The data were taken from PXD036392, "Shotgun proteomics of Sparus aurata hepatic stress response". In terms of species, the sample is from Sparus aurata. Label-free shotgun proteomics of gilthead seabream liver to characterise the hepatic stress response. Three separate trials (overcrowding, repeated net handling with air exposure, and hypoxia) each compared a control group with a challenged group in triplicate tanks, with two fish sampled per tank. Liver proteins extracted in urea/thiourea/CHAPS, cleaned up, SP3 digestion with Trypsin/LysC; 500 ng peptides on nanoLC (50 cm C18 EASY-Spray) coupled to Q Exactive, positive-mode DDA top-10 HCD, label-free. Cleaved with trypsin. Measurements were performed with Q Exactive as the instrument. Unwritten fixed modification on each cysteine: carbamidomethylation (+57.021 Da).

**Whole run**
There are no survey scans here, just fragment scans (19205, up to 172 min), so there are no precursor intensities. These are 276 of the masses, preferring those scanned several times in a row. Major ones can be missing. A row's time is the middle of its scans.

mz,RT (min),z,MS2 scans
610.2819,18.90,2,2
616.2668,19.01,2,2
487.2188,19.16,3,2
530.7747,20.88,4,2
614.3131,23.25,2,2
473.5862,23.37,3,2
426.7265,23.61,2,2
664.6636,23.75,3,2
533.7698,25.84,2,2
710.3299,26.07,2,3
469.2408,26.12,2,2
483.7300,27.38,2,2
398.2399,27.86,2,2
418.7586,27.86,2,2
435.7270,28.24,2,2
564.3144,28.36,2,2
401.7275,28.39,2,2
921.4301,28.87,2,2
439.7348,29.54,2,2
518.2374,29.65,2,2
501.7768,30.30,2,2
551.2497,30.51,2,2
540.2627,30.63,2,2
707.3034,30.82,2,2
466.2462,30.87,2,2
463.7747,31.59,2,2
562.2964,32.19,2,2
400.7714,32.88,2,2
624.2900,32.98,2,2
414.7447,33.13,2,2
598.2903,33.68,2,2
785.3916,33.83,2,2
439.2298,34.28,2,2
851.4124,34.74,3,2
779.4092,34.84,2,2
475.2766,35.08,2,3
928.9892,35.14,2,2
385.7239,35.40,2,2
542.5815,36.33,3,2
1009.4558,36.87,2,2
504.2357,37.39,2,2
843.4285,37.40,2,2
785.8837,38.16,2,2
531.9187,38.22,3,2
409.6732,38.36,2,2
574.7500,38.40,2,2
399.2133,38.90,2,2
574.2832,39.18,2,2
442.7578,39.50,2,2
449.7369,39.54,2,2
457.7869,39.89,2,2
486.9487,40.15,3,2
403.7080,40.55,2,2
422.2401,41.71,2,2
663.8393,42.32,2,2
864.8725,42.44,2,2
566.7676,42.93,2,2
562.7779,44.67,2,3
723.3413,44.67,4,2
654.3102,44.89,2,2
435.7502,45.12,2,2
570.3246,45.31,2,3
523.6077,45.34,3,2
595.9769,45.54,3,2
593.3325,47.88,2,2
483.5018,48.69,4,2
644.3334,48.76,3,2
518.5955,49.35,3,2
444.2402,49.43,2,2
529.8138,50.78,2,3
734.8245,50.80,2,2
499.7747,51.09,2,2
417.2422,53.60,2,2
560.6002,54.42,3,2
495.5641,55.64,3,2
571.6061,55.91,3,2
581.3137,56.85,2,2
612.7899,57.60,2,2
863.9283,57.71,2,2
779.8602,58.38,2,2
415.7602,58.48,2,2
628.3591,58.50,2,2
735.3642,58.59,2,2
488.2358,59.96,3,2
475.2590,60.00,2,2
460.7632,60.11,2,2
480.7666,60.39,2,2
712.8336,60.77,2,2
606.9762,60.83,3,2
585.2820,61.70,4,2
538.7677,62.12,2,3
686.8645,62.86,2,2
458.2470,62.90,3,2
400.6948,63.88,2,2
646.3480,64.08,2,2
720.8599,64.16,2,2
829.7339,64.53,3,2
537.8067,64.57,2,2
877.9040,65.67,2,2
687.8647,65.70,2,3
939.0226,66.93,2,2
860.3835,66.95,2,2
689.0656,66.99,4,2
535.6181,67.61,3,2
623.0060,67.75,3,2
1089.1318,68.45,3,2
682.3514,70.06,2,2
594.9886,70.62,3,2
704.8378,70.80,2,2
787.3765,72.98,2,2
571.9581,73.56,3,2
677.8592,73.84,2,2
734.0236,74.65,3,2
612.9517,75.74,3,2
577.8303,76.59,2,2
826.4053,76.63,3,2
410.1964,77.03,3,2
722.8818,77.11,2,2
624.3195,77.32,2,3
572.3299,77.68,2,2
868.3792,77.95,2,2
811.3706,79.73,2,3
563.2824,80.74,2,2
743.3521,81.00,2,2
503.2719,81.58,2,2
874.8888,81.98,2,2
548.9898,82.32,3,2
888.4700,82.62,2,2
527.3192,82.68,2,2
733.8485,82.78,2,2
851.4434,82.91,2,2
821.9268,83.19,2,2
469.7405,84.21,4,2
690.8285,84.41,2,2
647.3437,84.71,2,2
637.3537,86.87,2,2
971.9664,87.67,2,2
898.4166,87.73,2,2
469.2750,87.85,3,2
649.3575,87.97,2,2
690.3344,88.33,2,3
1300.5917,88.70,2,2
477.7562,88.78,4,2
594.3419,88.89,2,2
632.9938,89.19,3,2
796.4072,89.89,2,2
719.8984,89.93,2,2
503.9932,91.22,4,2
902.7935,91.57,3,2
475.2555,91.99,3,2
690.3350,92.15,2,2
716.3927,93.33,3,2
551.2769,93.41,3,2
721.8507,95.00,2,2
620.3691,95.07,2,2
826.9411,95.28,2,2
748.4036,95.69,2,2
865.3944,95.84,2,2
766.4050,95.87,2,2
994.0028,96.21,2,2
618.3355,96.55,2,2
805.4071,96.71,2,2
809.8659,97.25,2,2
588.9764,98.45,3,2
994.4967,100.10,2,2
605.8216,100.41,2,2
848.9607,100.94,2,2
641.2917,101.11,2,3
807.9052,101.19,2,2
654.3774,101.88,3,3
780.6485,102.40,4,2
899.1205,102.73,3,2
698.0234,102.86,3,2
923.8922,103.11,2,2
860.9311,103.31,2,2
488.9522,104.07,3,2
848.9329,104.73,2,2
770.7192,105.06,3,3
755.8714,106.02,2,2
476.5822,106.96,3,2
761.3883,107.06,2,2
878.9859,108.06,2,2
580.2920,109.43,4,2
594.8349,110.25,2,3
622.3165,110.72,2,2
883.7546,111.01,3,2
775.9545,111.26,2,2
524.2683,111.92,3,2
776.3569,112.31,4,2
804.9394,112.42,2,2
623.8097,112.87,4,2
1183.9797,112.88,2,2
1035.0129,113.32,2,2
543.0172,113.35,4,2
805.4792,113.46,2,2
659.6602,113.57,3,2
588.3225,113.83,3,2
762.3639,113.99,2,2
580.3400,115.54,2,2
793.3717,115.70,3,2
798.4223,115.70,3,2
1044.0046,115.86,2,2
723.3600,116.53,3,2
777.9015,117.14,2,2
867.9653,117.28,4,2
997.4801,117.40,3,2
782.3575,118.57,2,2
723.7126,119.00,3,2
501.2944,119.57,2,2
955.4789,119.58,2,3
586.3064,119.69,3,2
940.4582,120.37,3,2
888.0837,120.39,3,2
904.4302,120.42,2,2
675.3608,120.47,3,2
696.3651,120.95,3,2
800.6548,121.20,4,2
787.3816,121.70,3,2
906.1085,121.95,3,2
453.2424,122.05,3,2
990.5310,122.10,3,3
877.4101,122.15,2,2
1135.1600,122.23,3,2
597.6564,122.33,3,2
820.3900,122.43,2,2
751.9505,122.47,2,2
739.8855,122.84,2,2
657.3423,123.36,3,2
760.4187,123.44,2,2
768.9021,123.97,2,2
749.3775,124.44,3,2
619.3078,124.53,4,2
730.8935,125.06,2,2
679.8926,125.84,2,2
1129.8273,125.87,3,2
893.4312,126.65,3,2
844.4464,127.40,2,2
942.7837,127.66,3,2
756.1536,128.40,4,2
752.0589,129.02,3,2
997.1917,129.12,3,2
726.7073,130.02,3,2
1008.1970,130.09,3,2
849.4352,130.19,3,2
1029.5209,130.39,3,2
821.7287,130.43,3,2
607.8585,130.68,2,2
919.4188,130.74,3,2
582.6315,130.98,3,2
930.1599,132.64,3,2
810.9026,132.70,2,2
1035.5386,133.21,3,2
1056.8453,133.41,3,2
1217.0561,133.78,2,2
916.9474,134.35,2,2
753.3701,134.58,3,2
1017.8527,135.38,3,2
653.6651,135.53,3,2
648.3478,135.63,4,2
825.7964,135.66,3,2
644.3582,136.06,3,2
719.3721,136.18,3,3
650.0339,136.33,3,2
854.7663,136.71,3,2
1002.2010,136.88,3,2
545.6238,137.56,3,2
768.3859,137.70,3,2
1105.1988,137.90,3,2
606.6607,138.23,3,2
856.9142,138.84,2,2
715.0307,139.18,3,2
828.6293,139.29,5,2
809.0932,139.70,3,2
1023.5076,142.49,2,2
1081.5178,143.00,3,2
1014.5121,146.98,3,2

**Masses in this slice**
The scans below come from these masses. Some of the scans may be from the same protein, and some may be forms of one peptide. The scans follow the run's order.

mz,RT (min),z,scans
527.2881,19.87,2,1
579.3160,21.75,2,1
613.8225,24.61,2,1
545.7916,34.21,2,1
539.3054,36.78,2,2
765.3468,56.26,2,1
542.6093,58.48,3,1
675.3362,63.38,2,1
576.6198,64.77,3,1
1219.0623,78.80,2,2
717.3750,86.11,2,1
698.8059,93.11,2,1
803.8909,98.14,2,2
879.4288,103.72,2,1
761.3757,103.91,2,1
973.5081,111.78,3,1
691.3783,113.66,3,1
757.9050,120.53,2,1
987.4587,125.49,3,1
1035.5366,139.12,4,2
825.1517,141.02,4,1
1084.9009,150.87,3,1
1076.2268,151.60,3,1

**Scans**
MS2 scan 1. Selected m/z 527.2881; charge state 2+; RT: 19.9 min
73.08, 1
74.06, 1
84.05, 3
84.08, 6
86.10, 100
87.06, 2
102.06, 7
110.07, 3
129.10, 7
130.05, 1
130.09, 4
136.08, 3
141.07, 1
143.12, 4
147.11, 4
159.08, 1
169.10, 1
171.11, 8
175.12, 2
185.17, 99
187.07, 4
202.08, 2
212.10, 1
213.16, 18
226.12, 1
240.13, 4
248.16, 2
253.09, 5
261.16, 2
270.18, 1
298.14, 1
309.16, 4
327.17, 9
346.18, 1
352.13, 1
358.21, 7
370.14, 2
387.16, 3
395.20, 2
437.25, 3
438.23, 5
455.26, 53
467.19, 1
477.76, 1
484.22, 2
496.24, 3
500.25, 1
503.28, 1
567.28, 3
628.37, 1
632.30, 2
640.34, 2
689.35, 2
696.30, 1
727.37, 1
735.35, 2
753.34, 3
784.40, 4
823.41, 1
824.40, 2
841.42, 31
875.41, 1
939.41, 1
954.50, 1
Fragment ions:
| m/z | ion |
|---|---|
| 147.11 | y1 +K |
| 261.16 | y2 +N |
| 358.21 | y3 +P |
| 455.26 | y4 +P |
| 640.34 | y6 +NA |
| 727.37 | y7 +S |
| 784.40 | y8 +G |
| 841.42 | y9 +G |
| 954.50 | y10 +I |
| 477.76 | y10++ |
| 213.16 | b2 +VI |
| 270.18 | b3 +G |
| 129.10 | y1-H2O |
| 130.09 | y1-NH3 |
| 437.25 | y4-H2O |
| 438.23 | y4-NH3 |
| 823.41 | y9-H2O |
| 824.40 | y9-NH3 |
| 185.17 | a2 |
| 143.12 | IG-CO internal |
| 169.10 | AP internal |
| 171.11 | IG internal |
| 202.08 | SN internal |
| 212.10 | PN internal |
| 309.16 | PPN internal |
| 84.08 | imm(K-NH3) |
| 86.10 | imm(L/I) |
| 87.06 | imm(N) |
What it could be:
- VIGGSNAPPNK: confident, 99%
Source protein: Elastase-1-like (LOC115570425, A0A671XNM8)

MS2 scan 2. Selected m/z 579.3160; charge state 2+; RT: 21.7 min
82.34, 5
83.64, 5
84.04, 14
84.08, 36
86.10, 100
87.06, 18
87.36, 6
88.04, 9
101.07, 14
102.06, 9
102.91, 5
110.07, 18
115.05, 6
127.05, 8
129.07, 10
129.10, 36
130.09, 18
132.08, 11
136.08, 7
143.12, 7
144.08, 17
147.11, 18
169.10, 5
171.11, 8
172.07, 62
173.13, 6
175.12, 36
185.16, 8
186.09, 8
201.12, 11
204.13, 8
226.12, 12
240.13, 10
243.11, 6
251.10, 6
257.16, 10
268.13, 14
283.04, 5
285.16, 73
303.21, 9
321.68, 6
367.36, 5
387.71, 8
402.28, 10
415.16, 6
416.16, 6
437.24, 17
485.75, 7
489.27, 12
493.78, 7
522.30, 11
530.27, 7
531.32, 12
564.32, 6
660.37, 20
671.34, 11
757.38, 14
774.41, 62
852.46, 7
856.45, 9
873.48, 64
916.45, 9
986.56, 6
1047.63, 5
Fragment ions: none
What it could be: unidentified

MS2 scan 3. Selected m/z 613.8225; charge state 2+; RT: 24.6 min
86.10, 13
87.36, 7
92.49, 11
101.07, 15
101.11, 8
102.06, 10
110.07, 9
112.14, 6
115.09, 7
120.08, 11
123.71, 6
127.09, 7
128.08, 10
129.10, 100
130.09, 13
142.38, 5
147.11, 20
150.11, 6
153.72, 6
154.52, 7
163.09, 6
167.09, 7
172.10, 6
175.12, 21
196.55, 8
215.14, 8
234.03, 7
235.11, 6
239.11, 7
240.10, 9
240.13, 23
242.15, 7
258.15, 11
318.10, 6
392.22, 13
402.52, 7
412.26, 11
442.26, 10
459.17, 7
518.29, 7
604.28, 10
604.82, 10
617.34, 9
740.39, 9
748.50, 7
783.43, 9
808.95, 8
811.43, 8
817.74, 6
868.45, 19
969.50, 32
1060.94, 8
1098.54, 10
Fragment ions:
| m/z | ion |
|---|---|
| 175.12 | y1 +R |
| 740.39 | y6 |
| 811.43 | y7 +A |
| 868.45 | y8 +G |
| 969.50 | y9 +T |
| 1098.54 | y10 +E |
| 258.15 | b2 +KE |
| 240.13 | b2-H2O |
| 101.11 | a1 |
| 604.82 | parent-H2O++ |
| 86.10 | imm(L/I) |
| 102.06 | imm(E) |
What it could be:
- KETGATSYLTR: confident, 99%
Source protein: Tripeptidyl-peptidase 2 (TPP2, A0A671TKE1)

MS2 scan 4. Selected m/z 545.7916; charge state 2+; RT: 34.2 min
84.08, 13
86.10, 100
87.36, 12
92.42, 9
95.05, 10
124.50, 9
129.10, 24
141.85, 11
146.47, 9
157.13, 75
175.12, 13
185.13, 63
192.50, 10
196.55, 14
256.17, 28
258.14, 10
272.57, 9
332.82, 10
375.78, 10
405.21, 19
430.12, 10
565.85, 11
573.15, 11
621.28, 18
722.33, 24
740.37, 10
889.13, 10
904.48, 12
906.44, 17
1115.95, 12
Fragment ions:
| m/z | ion |
|---|---|
| 175.12 | y1 +R |
| 405.21 | y3 +TE |
| 621.28 | y5 +TD |
| 722.33 | y6 +T |
| 906.44 | y8 +AL |
| 185.13 | b2 +LA |
| 256.17 | b3 +A |
| 157.13 | a2 |
| 86.10 | imm(L/I) |
What it could be:
- LAALTTDTER: confident, 99%
Source protein: General vesicular transport factor p115 (USO1, A0A671WUZ8)

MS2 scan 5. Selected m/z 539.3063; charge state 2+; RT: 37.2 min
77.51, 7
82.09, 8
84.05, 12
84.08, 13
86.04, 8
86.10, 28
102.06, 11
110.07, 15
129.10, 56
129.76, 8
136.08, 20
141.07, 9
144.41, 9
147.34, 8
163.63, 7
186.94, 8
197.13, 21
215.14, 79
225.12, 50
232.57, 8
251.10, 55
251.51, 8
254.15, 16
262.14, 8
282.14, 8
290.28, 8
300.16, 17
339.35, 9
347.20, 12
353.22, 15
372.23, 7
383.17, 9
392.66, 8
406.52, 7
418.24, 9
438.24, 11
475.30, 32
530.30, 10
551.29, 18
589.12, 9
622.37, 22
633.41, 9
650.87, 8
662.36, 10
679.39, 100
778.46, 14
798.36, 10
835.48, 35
Fragment ions:
| m/z | ion |
|---|---|
| 475.30 | y4 |
| 622.37 | y5 +F |
| 679.39 | y6 +G |
| 778.46 | y7 +V |
| 835.48 | y8 +G |
| 418.24 | y8++ |
| 300.16 | b3 +ELG |
| 129.10 | y1-H2O |
| 662.36 | y6-NH3 |
| 225.12 | b2-H2O |
| 282.14 | b3-H2O |
| 438.24 | b5-H2O |
| 102.06 | a1 |
| 215.14 | a2 |
| 530.30 | parent-H2O++ |
| 84.05 | imm(E-H2O) |
| 84.08 | imm(K-NH3) |
| 86.10 | imm(L/I) |
What it could be:
- ELGVGFATRK: confident, 99%
Source protein: Cellular retinoic acid-binding protein 1 (H-FABP, M9P0N9)

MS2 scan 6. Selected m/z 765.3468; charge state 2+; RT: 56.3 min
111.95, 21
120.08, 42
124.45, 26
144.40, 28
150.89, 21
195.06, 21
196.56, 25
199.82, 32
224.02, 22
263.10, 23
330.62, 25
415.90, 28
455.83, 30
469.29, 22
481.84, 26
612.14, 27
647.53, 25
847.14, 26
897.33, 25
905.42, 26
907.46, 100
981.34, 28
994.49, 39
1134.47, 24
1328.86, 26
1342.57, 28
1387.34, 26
Fragment ions:
| m/z | ion |
|---|---|
| 907.46 | y8 |
| 994.49 | y9 +S |
| 263.10 | b2 +FD |
| 120.08 | imm(F) |
What it could be:
- FDGSESPSNSVTFR: possible, 60%
Source protein: Ectonucleoside triphosphate diphosphohydrolase 1 (ENTPD1, A0A671YXX4), if the peptide is right

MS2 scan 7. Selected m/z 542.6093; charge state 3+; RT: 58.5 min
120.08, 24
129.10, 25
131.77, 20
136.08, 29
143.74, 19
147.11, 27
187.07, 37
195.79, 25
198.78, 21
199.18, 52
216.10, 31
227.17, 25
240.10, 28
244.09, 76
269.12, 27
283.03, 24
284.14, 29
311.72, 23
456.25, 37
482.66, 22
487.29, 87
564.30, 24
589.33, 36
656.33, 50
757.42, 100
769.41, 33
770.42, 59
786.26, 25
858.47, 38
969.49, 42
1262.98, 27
Fragment ions:
| m/z | ion |
|---|---|
| 147.11 | y1 +K |
| 456.25 | y4 +HTA |
| 656.33 | y6 +AE |
| 769.41 | y7 +L |
| 969.49 | y9 +AE |
| 216.10 | b2 +SQ |
| 129.10 | y1-H2O |
What it could be:
- SQEQLAAELAEHTAK: probable, 90%
Source protein: Ezrin b (EZR, A0A671VIE1)

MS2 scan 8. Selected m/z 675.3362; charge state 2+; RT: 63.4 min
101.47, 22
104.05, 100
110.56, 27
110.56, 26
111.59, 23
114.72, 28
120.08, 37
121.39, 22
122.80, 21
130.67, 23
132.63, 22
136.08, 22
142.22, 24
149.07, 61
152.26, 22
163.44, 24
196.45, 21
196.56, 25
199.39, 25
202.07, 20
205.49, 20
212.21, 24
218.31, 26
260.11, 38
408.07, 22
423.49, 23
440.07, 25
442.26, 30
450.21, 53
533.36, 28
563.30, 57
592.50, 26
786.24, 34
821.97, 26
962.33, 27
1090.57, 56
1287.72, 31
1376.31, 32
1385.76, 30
Fragment ions:
| m/z | ion |
|---|---|
| 450.21 | y4 |
| 563.30 | y5 +I |
| 1090.57 | y10 |
| 260.11 | b2 +MQ |
| 104.05 | imm(M) |
What it could be:
- MQNSNVLISGMR: probable, 90%
Source protein: E1 ubiquitin-activating enzyme (uba1, A0A671UQN0)

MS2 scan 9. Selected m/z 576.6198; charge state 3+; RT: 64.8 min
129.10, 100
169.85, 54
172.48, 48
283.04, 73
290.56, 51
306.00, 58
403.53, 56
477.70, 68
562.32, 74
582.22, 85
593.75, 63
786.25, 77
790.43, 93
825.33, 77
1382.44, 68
Fragment ions:
| m/z | ion |
|---|---|
| 562.32 | y5 |
| 790.43 | y7 +DL |
| 582.22 | b5 |
| 825.33 | b8 +VSG |
| 129.10 | y1-H2O |
What it could be:
- AHDEEVSGLDLSSQIK: probable, 90%
Source protein: Periodic tryptophan protein 1 homolog (PWP1, A0A671UJ54)

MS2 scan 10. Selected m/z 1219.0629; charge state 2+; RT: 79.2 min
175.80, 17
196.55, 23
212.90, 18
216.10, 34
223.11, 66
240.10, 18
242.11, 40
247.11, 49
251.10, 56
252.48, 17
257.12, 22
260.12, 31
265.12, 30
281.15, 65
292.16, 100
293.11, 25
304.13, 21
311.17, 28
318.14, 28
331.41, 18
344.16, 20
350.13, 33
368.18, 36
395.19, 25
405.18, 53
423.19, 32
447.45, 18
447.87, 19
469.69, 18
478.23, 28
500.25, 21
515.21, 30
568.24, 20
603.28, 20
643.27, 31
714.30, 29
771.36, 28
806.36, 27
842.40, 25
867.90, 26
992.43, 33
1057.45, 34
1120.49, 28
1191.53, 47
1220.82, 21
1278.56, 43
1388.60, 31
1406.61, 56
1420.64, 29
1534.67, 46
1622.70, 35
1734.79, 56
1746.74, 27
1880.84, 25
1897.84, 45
Fragment ions:
| m/z | ion |
|---|---|
| 281.15 | y2 +YV |
| 368.18 | y3 +S |
| 350.13 | b3 +GEY |
| 478.23 | b4 +K |
| 806.36 | b8 |
| 992.43 | b10 +AD |
| 1120.49 | b11 +Q |
| 1191.53 | b12 +A |
| 1278.56 | b13 +S |
| 1406.61 | b14 +Q |
| 1534.67 | b15 +Q |
| 1734.79 | b17 +SL |
| 867.90 | b17++ |
| 1897.84 | b18 +Y |
| 1388.60 | b14-H2O |
| 216.10 | GSA internal |
| 242.11 | PSG internal |
| 260.12 | TAS internal |
| 344.16 | SQQ internal |
| 423.19 | YTAS internal |
| 515.21 | PSGSAD internal |
What it could be:
- GEYKPSGSADQASQQSLYTASYV: confident, 99%
Source protein: Fructose-bisphosphate aldolase B (aldob, P53447)

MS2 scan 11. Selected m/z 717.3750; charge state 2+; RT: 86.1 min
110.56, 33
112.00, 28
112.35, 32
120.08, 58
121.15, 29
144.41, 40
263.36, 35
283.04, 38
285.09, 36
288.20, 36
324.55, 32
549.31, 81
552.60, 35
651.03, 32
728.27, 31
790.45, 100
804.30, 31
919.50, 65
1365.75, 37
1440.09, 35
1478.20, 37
Fragment ions:
| m/z | ion |
|---|---|
| 288.20 | y2 +IR |
| 549.31 | y4 +NF |
| 790.45 | y6 +QI |
| 919.50 | y7 +E |
| 120.08 | imm(F) |
What it could be:
- EGLSQEQINFIR: probable, 90%
Source protein: Cytochrome c oxidase assembly factor 3 (COA3, A0A2D1CH89)

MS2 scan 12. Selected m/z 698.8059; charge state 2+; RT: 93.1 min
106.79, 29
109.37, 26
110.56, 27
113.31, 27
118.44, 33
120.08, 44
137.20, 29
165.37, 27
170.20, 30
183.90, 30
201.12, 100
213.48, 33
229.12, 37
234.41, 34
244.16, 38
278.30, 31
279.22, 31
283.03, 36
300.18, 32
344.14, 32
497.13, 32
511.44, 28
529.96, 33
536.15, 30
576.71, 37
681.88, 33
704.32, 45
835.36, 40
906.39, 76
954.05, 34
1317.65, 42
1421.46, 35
Fragment ions:
| m/z | ion |
|---|---|
| 704.32 | y6 |
| 906.39 | y8 +AM |
| 229.12 | b2 +DI |
| 344.14 | b3 +D |
| 835.36 | b8 |
| 201.12 | a2 |
| 120.08 | imm(F) |
What it could be:
- DIDFAMAAEEER: probable, 90%
Source protein: Adenylosuccinate lyase (ADSL, A0A671WJR6)

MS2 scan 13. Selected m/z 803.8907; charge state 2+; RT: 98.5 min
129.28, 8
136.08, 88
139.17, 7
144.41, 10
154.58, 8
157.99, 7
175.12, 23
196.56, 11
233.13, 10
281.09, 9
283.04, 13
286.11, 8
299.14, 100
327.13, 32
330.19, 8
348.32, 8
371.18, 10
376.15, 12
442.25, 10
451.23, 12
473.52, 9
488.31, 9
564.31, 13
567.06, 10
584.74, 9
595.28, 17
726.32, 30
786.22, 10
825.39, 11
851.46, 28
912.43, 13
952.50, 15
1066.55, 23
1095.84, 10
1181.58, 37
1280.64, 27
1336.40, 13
Fragment ions:
| m/z | ion |
|---|---|
| 175.12 | y1 +R |
| 451.23 | y3 +FE |
| 564.31 | y4 +L |
| 851.46 | y7 +TSV |
| 952.50 | y8 +T |
| 1066.55 | y9 +N |
| 1181.58 | y10 +D |
| 1280.64 | y11 +V |
| 327.13 | b2 +YY |
| 299.14 | a2 |
| 136.08 | imm(Y) |
What it could be:
- YYVDNTTSVLFER: confident, 99%
Source protein: 3-hydroxyanthranilate 3,4-dioxygenase (HAAO, A0A671V7P0)

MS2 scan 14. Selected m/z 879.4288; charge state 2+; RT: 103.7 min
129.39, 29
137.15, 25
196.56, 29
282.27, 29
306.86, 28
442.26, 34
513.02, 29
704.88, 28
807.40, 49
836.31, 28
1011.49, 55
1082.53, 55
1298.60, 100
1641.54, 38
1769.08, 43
Fragment ions:
| m/z | ion |
|---|---|
| 807.40 | y7 |
| 1011.49 | y9 +GF |
| 1082.53 | y10 +A |
| 1298.60 | y12 +SE |
What it could be:
- AAFGLSEAGFNTACITK: probable, 90%
Source protein: Succinate dehydrogenase [ubiquinone] flavoprotein subunit, mitochondrial (SDHA, A0A0F6MX15)

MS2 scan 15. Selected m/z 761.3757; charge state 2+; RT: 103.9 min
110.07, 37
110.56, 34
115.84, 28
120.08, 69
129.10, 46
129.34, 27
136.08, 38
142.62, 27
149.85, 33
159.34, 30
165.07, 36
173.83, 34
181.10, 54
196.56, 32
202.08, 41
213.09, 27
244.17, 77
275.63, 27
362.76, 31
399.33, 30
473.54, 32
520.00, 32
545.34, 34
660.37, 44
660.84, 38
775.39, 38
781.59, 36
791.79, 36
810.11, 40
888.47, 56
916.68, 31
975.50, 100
Fragment ions:
| m/z | ion |
|---|---|
| 545.34 | y5 |
| 660.37 | y6 +D |
| 775.39 | y7 +D |
| 888.47 | y8 +L |
| 975.50 | y9 +S |
| 660.84 | y12++ +PTF |
| 202.08 | b2 +SN |
| 120.08 | imm(F) |
What it could be:
- SNPTFSLDDISAVR: probable, 90%
Source protein: Phosphoinositide phospholipase C (PLCD1, A0A671YCM3)

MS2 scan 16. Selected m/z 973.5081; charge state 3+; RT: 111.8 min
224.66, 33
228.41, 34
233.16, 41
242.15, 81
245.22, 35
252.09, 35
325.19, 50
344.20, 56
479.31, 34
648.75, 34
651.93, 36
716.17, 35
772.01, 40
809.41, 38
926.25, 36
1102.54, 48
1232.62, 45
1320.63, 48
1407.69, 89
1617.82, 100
Fragment ions:
| m/z | ion |
|---|---|
| 1407.69 | y13 |
| 1617.82 | y15 +PL |
| 809.41 | y15++ |
| 242.15 | b3 +LAG |
| 325.19 | NPL internal |
What it could be:
- LAGLTFITNANANPLSSTETCTAAVRPK: possible, 60%
Source protein: Complement component 5 (c5, A0A671TKG8), if the peptide is right

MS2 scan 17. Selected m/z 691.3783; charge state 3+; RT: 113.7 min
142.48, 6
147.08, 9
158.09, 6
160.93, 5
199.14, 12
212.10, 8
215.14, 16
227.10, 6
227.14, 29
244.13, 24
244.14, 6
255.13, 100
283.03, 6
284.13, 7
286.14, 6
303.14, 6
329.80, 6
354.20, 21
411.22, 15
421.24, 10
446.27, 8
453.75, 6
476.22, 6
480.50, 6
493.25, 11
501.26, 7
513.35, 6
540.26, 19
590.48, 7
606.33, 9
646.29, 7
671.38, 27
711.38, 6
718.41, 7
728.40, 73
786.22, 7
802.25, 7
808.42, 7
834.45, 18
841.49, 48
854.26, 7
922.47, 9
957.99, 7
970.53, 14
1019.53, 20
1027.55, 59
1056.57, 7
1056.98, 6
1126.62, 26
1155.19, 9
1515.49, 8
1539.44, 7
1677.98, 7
Fragment ions:
| m/z | ion |
|---|---|
| 147.08 | y1 +Q |
| 244.13 | y2 +P |
| 244.14 | b2 +SR |
| 834.45 | b7 |
| 227.10 | y2-NH3 |
| 501.26 | b9-NH3++ |
What it could be:
- SRNVTYLPSGQGTLLQLPQ: possible, 60%
Source protein: Prohibitin (PHB1, A0A671W5R5), if the peptide is right

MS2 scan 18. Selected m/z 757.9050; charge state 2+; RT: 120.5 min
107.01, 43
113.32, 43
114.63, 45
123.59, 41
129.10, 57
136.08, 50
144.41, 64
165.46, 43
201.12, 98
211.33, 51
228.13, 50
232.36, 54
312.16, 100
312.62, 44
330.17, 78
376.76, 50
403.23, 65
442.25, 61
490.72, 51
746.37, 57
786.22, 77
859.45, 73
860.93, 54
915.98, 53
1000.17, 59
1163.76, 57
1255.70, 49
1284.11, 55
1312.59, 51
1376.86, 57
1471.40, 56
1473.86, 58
Fragment ions:
| m/z | ion |
|---|---|
| 403.23 | y4 |
| 746.37 | y7 +EDV |
| 859.45 | y8 +L |
| 330.17 | b3 +DLT |
| 129.10 | y1-H2O |
| 312.16 | b3-H2O |
| 201.12 | a2 |
What it could be:
- DLTVQVLEDVNAAK: probable, 90%
Source protein: Transmembrane protein 176 (tmem176, A0A671UYY4)

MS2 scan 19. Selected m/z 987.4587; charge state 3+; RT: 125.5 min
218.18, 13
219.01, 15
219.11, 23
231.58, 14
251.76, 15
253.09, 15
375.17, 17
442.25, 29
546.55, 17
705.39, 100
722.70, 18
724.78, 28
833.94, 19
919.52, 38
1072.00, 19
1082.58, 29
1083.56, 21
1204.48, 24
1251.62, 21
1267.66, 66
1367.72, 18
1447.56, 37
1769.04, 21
Fragment ions:
| m/z | ion |
|---|---|
| 705.39 | y6 |
| 919.52 | y8 +TL |
| 1082.58 | y9 +Y |
| 1267.66 | y11 +GQ |
| 219.11 | b2 +FA |
| 1204.48 | b11 |
| 1447.56 | b13 +NE |
| 253.09 | DH internal |
What it could be:
- FAVEDHDSTSDNEFVGQYTLPFNSLK: probable, 90%
Source protein: Phosphoinositide phospholipase C (PLCD1, A0A671YCM3)

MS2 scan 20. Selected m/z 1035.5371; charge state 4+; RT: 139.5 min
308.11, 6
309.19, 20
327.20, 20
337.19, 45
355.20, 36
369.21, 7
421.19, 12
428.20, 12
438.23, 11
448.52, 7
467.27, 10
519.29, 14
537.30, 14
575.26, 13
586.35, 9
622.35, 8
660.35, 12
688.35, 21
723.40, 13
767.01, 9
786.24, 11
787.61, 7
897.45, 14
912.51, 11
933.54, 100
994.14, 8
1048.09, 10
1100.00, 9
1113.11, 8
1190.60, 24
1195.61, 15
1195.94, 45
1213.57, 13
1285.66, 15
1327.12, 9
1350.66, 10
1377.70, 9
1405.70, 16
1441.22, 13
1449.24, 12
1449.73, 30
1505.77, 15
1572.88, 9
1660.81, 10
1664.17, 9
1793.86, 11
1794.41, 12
Fragment ions:
| m/z | ion |
|---|---|
| 586.35 | y4 |
| 723.40 | y5 +H |
| 933.54 | y7 +PL |
| 467.27 | y7++ |
| 1572.88 | y13 |
| 1405.70 | y25++ |
| 1449.24 | y26++ +S |
| 1505.77 | y27++ +L |
| 1195.61 | y32+++ |
| 369.21 | b4 |
| 438.23 | b5-H2O |
| 537.30 | b6-H2O |
| 355.20 | VPAS internal |
| 421.19 | ICF internal |
| 428.20 | PGIC internal |
| 575.26 | PGICF internal |
| 688.35 | PGICFL internal |
| 1195.94 | y32+++ 13C |
| 1449.73 | y26++ 13C |
What it could be:
- TVPASVPGICFLSGGQSEEEASIHLNAINQVPLHRPWK: possible, 60%
Source protein: Fructose-bisphosphate aldolase B (aldob, P53447), if the peptide is right

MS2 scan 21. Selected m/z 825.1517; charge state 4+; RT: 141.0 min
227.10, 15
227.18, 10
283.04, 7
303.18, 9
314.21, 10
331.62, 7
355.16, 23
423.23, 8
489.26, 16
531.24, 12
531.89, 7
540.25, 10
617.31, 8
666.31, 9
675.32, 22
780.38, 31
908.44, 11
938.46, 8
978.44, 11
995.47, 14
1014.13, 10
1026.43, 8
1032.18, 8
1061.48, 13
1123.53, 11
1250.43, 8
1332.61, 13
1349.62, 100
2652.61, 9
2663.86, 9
Fragment ions:
| m/z | ion |
|---|---|
| 303.18 | y2 +QR |
| 489.26 | y3 +W |
| 617.31 | y4 +Q |
| 780.38 | y5 +Y |
| 908.44 | y6 +Q |
| 995.47 | y7 +S |
| 1123.53 | y8 +Q |
| 1349.62 | y10 +PE |
| 675.32 | y10++ |
| 978.44 | b8 |
| 666.31 | y10-H2O++ |
| 1061.48 | b9-H2O |
| 227.10 | PE internal |
| 227.18 | LL internal |
| 314.21 | SLL internal |
| 355.16 | PEQ internal |
What it could be:
- VTMNQQEFTLSAGDSLLIPEQSQYQWQR: probable, 90%
Source protein: 3-hydroxyanthranilate 3,4-dioxygenase (HAAO, A0A671V7P0)

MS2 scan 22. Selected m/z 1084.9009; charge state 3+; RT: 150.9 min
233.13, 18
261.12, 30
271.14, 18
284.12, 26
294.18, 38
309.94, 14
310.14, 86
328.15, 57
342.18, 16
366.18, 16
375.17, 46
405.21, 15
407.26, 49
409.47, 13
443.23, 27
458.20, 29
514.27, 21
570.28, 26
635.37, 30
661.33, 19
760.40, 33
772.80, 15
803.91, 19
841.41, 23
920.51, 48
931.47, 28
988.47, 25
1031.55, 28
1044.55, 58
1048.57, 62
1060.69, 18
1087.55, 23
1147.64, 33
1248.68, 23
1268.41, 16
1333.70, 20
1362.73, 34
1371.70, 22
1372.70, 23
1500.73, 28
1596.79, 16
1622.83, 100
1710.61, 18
Fragment ions:
| m/z | ion |
|---|---|
| 661.33 | y6 |
| 760.40 | y13++ |
| 803.91 | y14++ +S |
| 931.47 | b16++ |
| 1044.55 | b18++ +LL |
| 1372.70 | y12-H2O |
What it could be:
- QDTERYILTNLNIASELLRDMTLGANMR picked at isotope +1: possible, 60%
Source protein: ADAM metallopeptidase with thrombospondin type 1 motif, 13 (adamts13, A0A671UQU6), if the peptide is right

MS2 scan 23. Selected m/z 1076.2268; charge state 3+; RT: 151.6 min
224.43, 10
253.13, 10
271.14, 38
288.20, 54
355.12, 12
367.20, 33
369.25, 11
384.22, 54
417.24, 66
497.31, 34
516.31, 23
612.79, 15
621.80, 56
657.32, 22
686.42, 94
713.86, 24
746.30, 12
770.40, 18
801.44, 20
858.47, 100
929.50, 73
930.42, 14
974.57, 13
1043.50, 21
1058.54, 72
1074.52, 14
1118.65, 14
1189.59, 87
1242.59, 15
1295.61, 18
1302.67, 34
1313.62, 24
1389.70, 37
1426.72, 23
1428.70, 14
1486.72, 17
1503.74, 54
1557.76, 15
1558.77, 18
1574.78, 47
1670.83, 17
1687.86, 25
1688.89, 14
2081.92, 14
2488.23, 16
Fragment ions:
| m/z | ion |
|---|---|
| 288.20 | y2 +LR |
| 417.24 | y3 +E |
| 516.31 | y4 +V |
| 686.42 | y6 +GL |
| 801.44 | y7 +D |
| 858.47 | y8 +G |
| 929.50 | y9 +A |
| 1058.54 | y10 +E |
| 1189.59 | y11 +M |
| 1302.67 | y12 +L |
| 1389.70 | y13 +S |
| 1503.74 | y14 +N |
| 1574.78 | y15 +A |
| 1687.86 | y16 +I |
| 271.14 | b3 +QAA |
| 384.22 | b4 +I |
| 497.31 | b5 +I |
| 1043.50 | b11 |
| 1242.59 | b13 +QA |
| 1313.62 | b14 +A |
| 1426.72 | b15 +L |
| 1486.72 | y14-NH3 |
| 1557.76 | y15-NH3 |
| 1670.83 | y16-NH3 |
| 253.13 | b3-H2O |
| 367.20 | b4-NH3 |
| 1295.61 | b14-H2O |
| 369.25 | AAII internal |
| 1558.77 | y15-NH3 13C |
What it could be:
- QAAIISAEGDSQAALLIANSLMEAGDGLVELR: confident, 99%
Source protein: Prohibitin (PHB1, A0A671W5R5)

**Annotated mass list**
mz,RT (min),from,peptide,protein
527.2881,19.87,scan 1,VIGGSNAPPNK,Elastase-1-like (A0A671XNM8)
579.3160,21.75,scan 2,unassigned,-
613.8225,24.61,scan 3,KETGATSYLTR,TPP2
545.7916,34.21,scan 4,LAALTTDTER,USO1
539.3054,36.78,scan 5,ELGVGFATRK,H-FABP
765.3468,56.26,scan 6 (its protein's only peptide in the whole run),FDGSESPSNSVTFR (uncertain),"ENTPD1, if the peptide is right (rests on one peptide)"
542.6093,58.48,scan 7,SQEQLAAELAEHTAK,EZR
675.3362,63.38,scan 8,MQNSNVLISGMR,uba1
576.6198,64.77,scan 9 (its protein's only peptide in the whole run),AHDEEVSGLDLSSQIK,PWP1 (rests on one peptide)
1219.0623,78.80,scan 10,GEYKPSGSADQASQQSLYTASYV,aldob
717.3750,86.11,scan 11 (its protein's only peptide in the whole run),EGLSQEQINFIR,COA3 (rests on one peptide)
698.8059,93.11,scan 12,DIDFAMAAEEER,ADSL
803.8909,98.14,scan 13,YYVDNTTSVLFER,HAAO
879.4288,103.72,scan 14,AAFGLSEAGFNTACITK,SDHA
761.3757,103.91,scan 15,SNPTFSLDDISAVR,PLCD1
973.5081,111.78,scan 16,LAGLTFITNANANPLSSTETCTAAVRPK (uncertain),"Complement component 5 (A0A671TKG8), if the peptide is right"
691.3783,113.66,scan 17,SRNVTYLPSGQGTLLQLPQ (uncertain),"PHB1, if the peptide is right"
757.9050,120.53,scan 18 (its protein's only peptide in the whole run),DLTVQVLEDVNAAK,tmem176 (rests on one peptide)
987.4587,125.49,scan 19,FAVEDHDSTSDNEFVGQYTLPFNSLK,PLCD1
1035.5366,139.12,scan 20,TVPASVPGICFLSGGQSEEEASIHLNAINQVPLHRPWK (uncertain),"aldob, if the peptide is right"
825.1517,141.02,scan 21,VTMNQQEFTLSAGDSLLIPEQSQYQWQR,HAAO
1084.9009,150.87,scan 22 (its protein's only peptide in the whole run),QDTERYILTNLNIASELLRDMTLGANMR picked at isotope +1 (uncertain),"adamts13, if the peptide is right (rests on one peptide)"
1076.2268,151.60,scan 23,QAAIISAEGDSQAALLIANSLMEAGDGLVELR,PHB1

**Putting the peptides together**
- Scans 13 and 21: 2 peptides of 3-hydroxyanthranilate 3,4-dioxygenase (HAAO, A0A671V7P0). These scans cover residues 121-133 and 242-269 of its 287 residues.
- Scans 15 and 19: 2 peptides of Phosphoinositide phospholipase C (PLCD1, A0A671YCM3). These scans cover residues 84-97 and 718-743 of its 774 residues.